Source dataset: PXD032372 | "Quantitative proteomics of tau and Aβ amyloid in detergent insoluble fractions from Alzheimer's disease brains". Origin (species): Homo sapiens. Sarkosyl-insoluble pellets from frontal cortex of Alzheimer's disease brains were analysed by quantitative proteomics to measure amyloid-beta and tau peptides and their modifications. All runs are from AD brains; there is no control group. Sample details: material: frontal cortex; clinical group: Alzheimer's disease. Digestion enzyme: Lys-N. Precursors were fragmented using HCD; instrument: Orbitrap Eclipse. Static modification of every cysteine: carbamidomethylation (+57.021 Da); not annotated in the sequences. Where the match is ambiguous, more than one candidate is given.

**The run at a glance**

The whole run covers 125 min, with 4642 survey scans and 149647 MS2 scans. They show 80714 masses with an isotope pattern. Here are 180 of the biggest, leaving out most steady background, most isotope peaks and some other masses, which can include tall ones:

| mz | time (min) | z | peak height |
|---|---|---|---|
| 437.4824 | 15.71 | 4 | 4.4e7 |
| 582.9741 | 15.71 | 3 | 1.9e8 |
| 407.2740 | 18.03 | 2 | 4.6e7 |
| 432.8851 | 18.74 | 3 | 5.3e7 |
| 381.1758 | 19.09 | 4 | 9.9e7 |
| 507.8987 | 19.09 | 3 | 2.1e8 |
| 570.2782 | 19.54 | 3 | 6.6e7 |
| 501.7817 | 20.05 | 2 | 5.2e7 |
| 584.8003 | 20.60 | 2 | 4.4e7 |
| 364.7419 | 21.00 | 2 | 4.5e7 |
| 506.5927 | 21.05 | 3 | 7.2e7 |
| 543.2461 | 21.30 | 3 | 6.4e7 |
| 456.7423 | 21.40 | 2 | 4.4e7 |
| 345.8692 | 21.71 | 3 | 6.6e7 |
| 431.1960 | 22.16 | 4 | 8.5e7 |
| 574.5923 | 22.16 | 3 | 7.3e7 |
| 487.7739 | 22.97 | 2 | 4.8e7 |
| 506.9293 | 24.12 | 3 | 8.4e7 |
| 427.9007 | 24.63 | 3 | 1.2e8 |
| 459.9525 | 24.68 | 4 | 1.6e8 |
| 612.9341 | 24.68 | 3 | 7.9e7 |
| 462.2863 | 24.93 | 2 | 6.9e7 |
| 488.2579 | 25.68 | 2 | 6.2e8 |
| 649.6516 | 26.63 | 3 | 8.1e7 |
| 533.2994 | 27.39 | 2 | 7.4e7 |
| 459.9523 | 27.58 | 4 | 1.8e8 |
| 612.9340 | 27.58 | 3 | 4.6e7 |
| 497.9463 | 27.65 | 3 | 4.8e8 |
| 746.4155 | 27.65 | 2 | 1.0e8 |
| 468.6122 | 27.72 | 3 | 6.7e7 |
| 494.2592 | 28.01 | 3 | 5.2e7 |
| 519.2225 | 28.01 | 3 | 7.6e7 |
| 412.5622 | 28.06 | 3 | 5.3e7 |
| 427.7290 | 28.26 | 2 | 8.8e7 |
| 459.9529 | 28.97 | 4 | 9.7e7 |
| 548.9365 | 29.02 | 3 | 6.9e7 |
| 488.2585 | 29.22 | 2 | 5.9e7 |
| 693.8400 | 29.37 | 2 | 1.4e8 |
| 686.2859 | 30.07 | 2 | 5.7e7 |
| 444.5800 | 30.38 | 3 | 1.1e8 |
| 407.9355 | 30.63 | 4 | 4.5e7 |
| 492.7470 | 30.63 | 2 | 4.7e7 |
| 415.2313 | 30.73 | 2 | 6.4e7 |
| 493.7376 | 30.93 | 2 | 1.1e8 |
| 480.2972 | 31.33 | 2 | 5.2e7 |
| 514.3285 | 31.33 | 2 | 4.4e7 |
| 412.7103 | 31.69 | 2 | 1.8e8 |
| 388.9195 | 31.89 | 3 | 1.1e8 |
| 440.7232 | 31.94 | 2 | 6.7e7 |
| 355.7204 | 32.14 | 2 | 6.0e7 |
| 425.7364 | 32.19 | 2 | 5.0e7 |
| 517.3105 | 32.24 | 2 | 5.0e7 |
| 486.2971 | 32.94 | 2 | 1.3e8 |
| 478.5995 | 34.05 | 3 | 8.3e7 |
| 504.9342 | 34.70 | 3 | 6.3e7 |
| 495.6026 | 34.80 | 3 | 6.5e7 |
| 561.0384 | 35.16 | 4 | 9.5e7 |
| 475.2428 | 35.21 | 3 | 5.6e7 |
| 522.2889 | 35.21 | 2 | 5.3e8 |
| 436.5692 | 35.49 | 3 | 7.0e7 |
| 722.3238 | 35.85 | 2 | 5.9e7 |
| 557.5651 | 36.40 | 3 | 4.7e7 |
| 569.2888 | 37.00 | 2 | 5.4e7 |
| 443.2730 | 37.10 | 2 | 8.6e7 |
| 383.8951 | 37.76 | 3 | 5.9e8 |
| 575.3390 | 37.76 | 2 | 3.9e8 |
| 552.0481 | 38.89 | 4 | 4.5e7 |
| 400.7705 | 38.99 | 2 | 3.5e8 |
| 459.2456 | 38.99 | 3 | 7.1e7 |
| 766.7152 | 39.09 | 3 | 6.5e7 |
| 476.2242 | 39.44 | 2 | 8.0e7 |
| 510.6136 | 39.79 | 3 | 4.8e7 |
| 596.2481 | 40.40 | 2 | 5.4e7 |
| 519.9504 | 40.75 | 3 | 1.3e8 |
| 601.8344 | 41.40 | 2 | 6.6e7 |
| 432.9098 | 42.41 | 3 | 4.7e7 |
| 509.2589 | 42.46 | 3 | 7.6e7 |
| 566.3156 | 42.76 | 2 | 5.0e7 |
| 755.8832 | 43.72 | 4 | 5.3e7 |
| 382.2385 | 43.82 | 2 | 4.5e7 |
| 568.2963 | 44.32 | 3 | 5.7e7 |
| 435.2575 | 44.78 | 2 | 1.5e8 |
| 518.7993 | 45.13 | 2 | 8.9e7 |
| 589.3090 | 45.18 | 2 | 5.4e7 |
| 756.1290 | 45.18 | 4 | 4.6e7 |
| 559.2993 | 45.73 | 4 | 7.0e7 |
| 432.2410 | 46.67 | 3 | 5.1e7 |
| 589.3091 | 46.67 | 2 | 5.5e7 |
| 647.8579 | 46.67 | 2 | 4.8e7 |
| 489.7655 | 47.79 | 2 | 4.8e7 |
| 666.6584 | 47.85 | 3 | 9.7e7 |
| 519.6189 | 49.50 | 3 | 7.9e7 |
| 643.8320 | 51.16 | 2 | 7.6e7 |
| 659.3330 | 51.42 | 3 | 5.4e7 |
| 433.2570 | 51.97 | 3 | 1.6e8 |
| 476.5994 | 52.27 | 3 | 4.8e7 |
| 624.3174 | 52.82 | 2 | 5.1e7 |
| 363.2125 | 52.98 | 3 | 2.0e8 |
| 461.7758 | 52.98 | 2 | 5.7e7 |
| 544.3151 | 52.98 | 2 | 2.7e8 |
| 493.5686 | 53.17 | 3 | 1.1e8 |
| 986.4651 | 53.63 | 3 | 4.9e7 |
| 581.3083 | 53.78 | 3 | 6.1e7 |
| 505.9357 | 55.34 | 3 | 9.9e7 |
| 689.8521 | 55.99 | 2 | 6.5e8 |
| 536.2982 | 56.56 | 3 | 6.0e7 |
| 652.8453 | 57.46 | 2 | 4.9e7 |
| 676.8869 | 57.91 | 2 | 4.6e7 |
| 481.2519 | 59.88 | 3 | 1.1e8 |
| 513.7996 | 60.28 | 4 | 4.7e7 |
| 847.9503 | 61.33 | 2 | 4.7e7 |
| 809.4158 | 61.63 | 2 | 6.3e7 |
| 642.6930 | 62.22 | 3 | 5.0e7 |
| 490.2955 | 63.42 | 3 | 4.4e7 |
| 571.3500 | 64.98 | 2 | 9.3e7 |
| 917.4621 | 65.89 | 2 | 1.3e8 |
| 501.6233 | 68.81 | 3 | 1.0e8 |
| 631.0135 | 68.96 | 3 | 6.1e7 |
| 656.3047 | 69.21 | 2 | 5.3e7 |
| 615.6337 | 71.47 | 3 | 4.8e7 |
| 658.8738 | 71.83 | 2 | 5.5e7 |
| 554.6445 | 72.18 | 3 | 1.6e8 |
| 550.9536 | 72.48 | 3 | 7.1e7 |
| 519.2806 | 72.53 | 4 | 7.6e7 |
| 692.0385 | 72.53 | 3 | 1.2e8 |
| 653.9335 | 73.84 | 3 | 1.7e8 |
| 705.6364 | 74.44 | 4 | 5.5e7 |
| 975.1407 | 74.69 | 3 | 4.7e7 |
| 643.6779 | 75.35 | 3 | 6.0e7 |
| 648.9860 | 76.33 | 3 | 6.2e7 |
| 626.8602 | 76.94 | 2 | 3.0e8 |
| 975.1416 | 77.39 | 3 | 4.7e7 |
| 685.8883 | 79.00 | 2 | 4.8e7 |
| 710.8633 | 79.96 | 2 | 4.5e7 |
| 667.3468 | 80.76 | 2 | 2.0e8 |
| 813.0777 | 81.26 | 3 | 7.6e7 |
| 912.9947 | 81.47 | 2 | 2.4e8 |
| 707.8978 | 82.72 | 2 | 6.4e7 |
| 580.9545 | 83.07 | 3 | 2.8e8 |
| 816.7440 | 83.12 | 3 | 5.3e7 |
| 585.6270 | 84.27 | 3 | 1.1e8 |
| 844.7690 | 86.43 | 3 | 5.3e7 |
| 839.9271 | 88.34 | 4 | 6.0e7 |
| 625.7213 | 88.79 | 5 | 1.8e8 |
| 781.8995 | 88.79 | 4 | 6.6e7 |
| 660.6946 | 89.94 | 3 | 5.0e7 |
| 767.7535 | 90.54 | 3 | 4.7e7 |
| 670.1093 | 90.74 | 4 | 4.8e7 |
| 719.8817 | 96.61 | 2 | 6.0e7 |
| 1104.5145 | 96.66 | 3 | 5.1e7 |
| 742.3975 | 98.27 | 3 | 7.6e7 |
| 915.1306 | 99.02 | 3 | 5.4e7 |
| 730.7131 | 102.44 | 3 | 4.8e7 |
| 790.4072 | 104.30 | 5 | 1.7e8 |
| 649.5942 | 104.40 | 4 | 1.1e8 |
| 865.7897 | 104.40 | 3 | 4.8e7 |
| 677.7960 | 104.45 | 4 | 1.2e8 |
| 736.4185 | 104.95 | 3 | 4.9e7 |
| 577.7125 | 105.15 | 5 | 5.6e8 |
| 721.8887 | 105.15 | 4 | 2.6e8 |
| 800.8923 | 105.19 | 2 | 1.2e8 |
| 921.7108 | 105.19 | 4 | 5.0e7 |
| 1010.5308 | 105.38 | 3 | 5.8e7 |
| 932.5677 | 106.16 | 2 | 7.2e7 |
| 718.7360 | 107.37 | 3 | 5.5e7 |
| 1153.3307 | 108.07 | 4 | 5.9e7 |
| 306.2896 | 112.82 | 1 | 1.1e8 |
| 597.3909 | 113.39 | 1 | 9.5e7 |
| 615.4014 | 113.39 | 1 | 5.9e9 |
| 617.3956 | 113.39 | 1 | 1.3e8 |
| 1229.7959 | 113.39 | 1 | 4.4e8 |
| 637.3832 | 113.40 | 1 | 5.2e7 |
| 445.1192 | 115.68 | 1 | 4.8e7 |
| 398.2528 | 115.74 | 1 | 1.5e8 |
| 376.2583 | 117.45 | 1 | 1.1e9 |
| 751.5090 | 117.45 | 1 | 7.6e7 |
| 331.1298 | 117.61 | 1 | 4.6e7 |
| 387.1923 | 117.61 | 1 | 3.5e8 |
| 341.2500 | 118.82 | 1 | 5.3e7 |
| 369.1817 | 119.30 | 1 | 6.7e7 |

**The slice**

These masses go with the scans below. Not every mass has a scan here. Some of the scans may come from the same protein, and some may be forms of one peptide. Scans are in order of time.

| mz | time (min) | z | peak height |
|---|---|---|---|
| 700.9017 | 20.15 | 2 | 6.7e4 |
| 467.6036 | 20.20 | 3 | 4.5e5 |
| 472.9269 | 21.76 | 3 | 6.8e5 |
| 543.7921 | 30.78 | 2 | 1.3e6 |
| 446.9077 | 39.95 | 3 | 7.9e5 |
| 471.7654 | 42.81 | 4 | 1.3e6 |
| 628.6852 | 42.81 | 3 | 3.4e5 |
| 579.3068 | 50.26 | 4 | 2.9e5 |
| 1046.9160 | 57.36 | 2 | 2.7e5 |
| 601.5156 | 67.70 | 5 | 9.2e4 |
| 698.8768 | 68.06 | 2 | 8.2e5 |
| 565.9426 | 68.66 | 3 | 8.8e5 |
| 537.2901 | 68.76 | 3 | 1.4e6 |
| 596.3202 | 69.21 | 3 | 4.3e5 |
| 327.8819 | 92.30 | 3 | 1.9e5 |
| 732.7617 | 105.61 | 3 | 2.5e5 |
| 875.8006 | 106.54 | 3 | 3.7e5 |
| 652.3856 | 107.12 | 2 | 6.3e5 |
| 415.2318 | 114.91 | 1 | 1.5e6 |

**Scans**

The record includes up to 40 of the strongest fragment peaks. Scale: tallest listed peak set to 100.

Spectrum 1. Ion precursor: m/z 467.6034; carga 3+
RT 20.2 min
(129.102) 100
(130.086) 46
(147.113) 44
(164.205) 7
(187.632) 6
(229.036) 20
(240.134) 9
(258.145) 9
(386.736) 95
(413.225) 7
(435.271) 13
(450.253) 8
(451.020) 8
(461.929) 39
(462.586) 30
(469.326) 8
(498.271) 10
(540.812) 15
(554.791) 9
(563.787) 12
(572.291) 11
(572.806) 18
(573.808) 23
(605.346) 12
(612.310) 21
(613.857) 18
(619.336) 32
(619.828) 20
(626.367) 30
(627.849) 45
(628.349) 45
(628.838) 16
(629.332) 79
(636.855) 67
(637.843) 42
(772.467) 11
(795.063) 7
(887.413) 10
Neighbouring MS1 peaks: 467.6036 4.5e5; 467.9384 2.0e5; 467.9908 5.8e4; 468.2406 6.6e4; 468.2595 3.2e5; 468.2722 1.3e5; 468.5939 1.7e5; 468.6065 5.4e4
Ion assignments:
147.113 → y1 +K
772.467 → y6
386.736 → y6(2+)
636.855 → y11(2+)
629.332 → b6
627.849 → b11(2+)
129.102 → y1-H2O
130.086 → y1-NH3
258.145 → y2-H2O
240.134 → b3-NH3
612.310 → b6-NH3
498.271 → b9-NH3(2+)
619.336 → b11-NH3(2+)
461.929 → parent-NH3(3+)
628.349 → b11(2+) 13C
Shortlist:
1. KGARTDLRNIEK (good)

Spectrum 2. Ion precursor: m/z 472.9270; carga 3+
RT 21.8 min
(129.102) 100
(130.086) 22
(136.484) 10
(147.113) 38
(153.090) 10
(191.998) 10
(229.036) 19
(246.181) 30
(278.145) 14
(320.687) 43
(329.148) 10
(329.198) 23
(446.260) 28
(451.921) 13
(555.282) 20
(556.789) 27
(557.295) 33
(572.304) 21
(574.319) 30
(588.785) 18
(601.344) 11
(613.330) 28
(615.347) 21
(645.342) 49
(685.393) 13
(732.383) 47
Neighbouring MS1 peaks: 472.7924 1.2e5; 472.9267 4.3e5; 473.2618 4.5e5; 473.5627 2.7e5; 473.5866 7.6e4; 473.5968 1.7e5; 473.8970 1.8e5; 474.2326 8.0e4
Ion assignments:
147.113 → y1 +K
246.181 → y2 +V
446.260 → y4 +AE
574.319 → y5 +Q
732.383 → y7 +SA
572.304 → b5
685.393 → b6 +L
129.102 → y1-H2O
130.086 → y1-NH3
557.295 → y5-NH3
555.282 → b5-NH3
278.145 → b5-NH3(2+)
329.148 → QAE internal
Shortlist:
1. KAKDELSAQAEVK (firm)

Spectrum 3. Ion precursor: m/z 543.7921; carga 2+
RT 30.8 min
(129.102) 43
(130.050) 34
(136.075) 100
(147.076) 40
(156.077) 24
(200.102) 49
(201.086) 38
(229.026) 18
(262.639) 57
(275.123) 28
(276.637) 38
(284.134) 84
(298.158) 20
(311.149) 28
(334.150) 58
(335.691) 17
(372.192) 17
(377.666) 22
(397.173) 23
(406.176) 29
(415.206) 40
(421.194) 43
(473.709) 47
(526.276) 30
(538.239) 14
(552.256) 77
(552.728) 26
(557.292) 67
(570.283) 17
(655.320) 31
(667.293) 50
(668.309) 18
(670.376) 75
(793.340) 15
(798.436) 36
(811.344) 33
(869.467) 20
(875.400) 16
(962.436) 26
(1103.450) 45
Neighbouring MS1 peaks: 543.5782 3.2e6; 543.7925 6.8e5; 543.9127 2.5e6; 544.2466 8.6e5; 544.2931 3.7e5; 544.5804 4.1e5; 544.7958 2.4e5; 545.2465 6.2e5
Ion assignments:
557.292 → b5
670.376 → b6 +I
335.691 → b6(2+)
798.436 → b7 +Q
869.467 → b8 +A
200.102 → y2-H2O
201.086 → y2-NH3
Shortlist:
1. KEVEAIQAQA (good)

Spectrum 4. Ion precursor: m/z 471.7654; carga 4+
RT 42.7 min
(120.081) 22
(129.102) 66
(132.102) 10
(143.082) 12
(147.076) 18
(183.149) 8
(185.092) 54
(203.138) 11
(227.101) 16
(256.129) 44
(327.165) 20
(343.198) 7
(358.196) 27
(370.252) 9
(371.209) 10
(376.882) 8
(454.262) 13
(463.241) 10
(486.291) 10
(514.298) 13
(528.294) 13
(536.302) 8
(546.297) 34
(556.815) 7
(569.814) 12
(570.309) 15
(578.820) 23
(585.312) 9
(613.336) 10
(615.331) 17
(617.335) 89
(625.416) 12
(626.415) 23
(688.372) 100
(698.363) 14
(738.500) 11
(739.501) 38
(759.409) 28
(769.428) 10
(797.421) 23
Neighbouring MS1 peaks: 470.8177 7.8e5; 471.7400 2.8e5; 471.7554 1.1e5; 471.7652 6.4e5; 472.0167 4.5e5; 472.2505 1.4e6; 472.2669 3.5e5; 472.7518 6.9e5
Ion assignments:
132.102 → y1 +L
358.196 → y3 +PE
486.291 → y4 +K
615.331 → y5 +E
536.302 → y9(2+)
343.198 → b3 +KVD
528.294 → b9(2+)
578.820 → b10(2+) +T
454.262 → b4-NH3
463.241 → b8-NH3(2+)
569.814 → b10-H2O(2+)
570.309 → b10-NH3(2+)
Shortlist:
1. KVDKEGRELTLEKPEL (firm)

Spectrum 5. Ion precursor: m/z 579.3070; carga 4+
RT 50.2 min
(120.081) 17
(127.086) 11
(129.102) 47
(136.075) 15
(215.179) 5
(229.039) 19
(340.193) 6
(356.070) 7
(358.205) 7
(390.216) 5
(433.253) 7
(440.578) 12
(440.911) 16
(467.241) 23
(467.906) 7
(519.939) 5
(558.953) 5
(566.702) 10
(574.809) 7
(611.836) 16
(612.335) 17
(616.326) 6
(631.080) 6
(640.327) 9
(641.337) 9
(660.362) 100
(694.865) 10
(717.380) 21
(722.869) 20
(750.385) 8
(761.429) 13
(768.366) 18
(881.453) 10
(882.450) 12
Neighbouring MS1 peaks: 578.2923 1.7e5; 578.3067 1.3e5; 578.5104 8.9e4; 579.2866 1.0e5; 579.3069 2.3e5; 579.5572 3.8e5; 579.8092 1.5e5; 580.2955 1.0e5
Ion assignments:
641.337 → y6
611.836 → y12(2+)
660.362 → y13(2+) +P
440.578 → y13(3+)
717.380 → y14(2+) +N
768.366 → b7
881.453 → b8 +L
574.809 → parent-H2O(4+)
120.081 → immonium F
136.075 → immonium Y
440.911 → y13(3+) 13C
612.335 → y12(2+) 13C
Shortlist:
1. KYGQFSGLNPGGRPITPPRNSA (tentative)

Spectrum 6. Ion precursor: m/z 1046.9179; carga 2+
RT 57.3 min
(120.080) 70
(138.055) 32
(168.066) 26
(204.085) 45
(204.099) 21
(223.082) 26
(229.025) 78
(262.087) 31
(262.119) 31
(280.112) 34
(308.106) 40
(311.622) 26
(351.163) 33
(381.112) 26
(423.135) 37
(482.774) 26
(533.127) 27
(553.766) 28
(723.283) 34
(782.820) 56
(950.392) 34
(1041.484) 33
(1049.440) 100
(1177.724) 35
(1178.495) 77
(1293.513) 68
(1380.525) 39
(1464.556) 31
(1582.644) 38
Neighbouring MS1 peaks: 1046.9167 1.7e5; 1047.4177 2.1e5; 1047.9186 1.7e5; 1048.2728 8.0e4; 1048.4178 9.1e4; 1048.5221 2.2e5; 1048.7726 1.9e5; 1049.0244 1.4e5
Ion assignments:
204.099 → y2 +NA
351.163 → y3 +F
1049.440 → b9
1178.495 → b10 +E
1293.513 → b11 +D
1380.525 → b12 +S
1582.644 → b14 +TT
1464.556 → b13-NH3
782.820 → b14-H2O(2+)
262.087 → TC internal
262.119 → FN internal
280.112 → CF-CO internal
308.106 → CF internal
120.080 → immonium F
Shortlist:
1. KSLGECCDVEDSTTCFNA (good)

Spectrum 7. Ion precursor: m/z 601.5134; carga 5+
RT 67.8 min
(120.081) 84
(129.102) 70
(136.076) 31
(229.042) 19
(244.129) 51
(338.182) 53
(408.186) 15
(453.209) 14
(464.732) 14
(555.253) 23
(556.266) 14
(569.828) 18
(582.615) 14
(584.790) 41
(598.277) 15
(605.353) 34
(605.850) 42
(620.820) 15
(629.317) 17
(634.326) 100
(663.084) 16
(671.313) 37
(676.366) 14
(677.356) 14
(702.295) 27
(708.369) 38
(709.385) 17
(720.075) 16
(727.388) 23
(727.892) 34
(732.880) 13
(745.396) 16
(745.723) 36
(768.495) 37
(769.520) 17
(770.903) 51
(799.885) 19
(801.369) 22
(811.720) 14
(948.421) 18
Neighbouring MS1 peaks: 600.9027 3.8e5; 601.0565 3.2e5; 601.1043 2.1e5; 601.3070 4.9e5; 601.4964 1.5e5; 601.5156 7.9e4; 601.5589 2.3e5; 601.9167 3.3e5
Ion assignments:
338.182 → y2 +YR
453.209 → y3 +D
671.313 → y5 +AF
727.388 → y13(2+)
770.903 → y14(2+) +S
584.790 → b12(2+)
634.326 → b13(2+) +V
745.396 → b23(3+)
244.129 → GSV internal
120.081 → immonium F
136.076 → immonium Y
727.892 → y13(2+) 13C
Shortlist:
1. KAASAGVPYHGEVPVSLARAQGSVAFDYR (good)

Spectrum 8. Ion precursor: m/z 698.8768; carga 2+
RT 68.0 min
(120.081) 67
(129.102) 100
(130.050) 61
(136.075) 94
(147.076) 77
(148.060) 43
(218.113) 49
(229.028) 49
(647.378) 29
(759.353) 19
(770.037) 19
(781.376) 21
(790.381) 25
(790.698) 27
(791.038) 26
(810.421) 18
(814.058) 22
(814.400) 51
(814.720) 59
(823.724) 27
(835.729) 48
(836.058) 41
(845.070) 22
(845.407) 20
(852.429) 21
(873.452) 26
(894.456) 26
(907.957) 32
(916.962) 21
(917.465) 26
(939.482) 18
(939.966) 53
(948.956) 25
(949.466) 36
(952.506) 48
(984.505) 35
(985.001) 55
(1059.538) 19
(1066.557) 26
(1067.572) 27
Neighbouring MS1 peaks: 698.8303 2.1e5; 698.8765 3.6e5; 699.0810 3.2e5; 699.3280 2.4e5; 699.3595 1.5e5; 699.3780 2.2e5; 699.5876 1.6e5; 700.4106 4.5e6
Ion assignments:
147.076 → y1 +Q
218.113 → y2 +A
647.378 → b5
1066.557 → b8 +YQQ
130.050 → y1-NH3
136.075 → immonium Y
Shortlist:
1. KLIEYYQQLAQ (good)

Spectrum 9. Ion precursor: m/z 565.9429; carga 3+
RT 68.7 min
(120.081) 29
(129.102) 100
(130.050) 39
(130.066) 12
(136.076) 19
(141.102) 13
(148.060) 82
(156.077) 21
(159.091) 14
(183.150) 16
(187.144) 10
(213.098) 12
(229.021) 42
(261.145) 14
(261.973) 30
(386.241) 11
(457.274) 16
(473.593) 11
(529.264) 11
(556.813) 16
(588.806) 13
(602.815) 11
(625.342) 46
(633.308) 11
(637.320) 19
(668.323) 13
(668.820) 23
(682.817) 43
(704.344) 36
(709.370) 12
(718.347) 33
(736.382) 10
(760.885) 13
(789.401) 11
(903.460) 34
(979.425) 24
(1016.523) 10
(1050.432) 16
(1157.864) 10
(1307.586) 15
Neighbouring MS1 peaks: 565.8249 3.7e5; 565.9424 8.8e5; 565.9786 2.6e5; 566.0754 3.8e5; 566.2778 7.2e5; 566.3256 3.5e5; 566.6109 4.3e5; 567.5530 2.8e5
Ion assignments:
148.060 → y1 +E
261.145 → y2 +L
386.241 → b4
457.274 → b5 +A
602.815 → b10(2+)
682.817 → b11(2+) +C
718.347 → b12(2+) +A
130.050 → y1-H2O
625.342 → b6-H2O
120.081 → immonium F
159.091 → immonium W
Shortlist:
1. KSAVAWEERFCALE (good)

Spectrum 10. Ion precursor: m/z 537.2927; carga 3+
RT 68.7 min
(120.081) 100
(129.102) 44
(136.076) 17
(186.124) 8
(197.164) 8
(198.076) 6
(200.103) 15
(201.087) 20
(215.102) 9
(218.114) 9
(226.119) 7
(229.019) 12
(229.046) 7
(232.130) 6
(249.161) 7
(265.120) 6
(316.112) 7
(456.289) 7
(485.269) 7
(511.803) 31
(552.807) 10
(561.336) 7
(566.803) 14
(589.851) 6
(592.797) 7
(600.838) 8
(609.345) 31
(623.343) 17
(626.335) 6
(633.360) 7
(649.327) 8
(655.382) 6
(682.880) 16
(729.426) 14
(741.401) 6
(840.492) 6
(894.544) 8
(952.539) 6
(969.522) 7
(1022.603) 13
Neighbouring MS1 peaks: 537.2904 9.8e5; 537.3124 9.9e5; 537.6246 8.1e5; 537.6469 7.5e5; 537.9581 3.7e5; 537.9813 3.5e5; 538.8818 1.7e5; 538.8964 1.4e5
Ion assignments:
218.114 → y2 +QA
655.382 → b6
840.492 → b8 +GK
969.522 → b9 +E
485.269 → b9(2+)
566.803 → b10(2+) +Y
623.343 → b11(2+) +L
200.103 → y2-H2O
201.087 → y2-NH3
120.081 → immonium F
136.076 → immonium Y
Shortlist:
1. KLGLQDGKEYLFQA (good)

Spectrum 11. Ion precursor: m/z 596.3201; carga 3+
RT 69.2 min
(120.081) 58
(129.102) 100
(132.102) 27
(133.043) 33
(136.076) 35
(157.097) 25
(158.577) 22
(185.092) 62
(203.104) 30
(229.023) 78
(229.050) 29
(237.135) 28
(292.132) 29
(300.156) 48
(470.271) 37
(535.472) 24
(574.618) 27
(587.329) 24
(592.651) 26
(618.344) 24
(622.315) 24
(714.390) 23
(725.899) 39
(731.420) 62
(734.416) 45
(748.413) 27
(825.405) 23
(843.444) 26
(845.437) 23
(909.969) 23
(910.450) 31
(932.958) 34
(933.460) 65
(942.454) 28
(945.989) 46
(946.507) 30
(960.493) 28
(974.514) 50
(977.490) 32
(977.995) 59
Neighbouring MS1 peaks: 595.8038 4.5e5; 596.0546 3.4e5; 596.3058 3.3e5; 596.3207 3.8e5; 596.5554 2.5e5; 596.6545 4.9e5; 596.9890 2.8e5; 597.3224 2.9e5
Ion assignments:
132.102 → y1 +L
292.132 → y2 +C
618.344 → y5 +RGL
731.420 → y6 +I
974.514 → y8 +NE
470.271 → b4
748.413 → b13(2+)
714.390 → y6-NH3
843.444 → y7-NH3
133.043 → immonium C(cam)
Shortlist:
1. KNVQLTENEIRGLCL (good)

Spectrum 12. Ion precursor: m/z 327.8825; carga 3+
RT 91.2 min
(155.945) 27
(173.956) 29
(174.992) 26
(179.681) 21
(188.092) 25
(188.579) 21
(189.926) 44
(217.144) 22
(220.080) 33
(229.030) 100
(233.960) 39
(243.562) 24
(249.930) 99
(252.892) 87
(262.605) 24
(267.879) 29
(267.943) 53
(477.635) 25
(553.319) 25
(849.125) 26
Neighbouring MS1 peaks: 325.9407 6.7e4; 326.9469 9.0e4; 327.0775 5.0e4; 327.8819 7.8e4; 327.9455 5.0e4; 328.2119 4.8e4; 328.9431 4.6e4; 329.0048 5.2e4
Ion assignments: -
Shortlist: unknown

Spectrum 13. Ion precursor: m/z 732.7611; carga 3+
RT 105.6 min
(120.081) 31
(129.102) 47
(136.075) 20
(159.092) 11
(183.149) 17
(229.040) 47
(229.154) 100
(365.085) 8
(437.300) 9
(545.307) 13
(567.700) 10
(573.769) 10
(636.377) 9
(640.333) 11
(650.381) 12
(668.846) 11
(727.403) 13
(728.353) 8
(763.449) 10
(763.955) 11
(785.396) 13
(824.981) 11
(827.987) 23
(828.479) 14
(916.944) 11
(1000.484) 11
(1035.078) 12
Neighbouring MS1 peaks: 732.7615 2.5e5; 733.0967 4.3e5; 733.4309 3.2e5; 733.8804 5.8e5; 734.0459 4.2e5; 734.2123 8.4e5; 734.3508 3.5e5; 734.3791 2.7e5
Ion assignments:
229.154 → y2 +PL
545.307 → b9(2+)
650.381 → b11(2+) +PI
763.449 → b13(2+) +LL
827.987 → b14(2+) +E
120.081 → immonium F
763.955 → b13(2+) 13C
Shortlist:
1. KSREIFLSQPILLELEAPL (good)

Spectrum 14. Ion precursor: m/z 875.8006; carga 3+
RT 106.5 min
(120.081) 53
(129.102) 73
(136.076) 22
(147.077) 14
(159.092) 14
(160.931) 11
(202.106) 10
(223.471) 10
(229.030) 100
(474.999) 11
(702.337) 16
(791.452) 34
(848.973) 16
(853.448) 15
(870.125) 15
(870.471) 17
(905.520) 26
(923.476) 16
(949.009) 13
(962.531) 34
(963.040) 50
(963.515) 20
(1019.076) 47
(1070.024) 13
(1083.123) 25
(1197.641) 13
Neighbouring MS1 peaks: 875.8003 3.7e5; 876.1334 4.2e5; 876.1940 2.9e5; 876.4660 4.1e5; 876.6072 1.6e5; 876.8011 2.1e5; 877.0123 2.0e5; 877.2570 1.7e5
Ion assignments:
791.452 → y15(2+)
848.973 → y16(2+) +D
905.520 → y17(2+) +L
962.531 → y18(2+) +N
1019.076 → y19(2+) +L
1083.123 → y20(2+) +K
702.337 → b6
963.515 → b17(2+)
870.125 → parent-NH3(3+)
963.040 → y18(2+) 13C
Shortlist:
1. [Acetyl]-SDSEKLNLDSIIGRLLEVQGSRPG (good)

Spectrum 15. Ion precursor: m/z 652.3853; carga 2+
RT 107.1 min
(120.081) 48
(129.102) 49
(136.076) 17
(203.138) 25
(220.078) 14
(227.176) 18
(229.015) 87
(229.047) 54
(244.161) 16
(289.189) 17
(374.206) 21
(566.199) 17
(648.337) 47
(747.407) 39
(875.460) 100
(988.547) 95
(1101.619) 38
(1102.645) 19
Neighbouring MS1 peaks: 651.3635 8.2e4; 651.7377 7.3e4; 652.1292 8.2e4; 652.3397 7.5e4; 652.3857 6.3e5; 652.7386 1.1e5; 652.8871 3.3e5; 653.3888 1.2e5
Ion assignments:
203.138 → y2 +LA
648.337 → b6
747.407 → b7 +V
374.206 → b7(2+)
875.460 → b8 +Q
988.547 → b9 +L
1101.619 → b10 +L
227.176 → LL internal
136.076 → immonium Y
Shortlist:
1. KGYADIVQLLLA (good)

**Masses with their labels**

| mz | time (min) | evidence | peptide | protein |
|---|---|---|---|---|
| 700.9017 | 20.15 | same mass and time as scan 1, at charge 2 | KGARTDLRNIEK | OSTF1 |
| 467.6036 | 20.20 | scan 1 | KGARTDLRNIEK | OSTF1 |
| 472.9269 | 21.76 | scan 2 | KAKDELSAQAEVK | SPTBN2 |
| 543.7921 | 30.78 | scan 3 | KEVEAIQAQA | SPTBN2 |
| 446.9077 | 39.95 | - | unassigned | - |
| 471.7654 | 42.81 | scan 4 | KVDKEGRELTLEKPEL | SPTBN2 |
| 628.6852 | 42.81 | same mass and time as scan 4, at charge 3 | KVDKEGRELTLEKPEL | SPTBN2 |
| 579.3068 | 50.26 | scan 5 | KYGQFSGLNPGGRPITPPRNSA (uncertain) | PPP1CA, if the peptide is right |
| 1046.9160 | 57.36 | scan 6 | KSLGECCDVEDSTTCFNA | GC |
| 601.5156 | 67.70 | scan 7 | KAASAGVPYHGEVPVSLARAQGSVAFDYR | SPTBN2 |
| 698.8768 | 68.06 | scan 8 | KLIEYYQQLAQ | DCTN4 |
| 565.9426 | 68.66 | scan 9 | KSAVAWEERFCALE | SPTBN2 |
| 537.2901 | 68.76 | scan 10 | KLGLQDGKEYLFQA | SPTBN2 |
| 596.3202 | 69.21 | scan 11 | KNVQLTENEIRGLCL | PPP1CA |
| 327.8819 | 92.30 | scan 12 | unassigned | - |
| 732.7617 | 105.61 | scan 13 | KSREIFLSQPILLELEAPL | PPP1CA (or a close relative) |
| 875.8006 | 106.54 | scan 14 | [Acetyl]-SDSEKLNLDSIIGRLLEVQGSRPG | PPP1CA |
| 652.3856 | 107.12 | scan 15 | KGYADIVQLLLA | OSTF1 |
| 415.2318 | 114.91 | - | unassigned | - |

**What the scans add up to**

- Scans 1 and 15: 2 peptides of Osteoclast-stimulating factor 1 (OSTF1, Q92882). These scans cover residues 150-173 of its 214 residues.
- Scans 2, 3, 4, 7, 9 and 10: 6 peptides of Spectrin beta chain, non-erythrocytic 2 (SPTBN2, O15020). These scans cover residues 1335-1350, 1437-1446, 1616-1628, 2060-2073, 2262-2290 and 2297-2310 of its 2390 residues.
- Scans 11, 13 and 14: 3 peptides of Serine/threonine-protein phosphatase PP1-alpha catalytic subunit (PPP1CA, P62136). These scans cover residues 2-59 of its 330 residues. 1 of the peptides could also come from a close relative. Scan 5 may belong here too.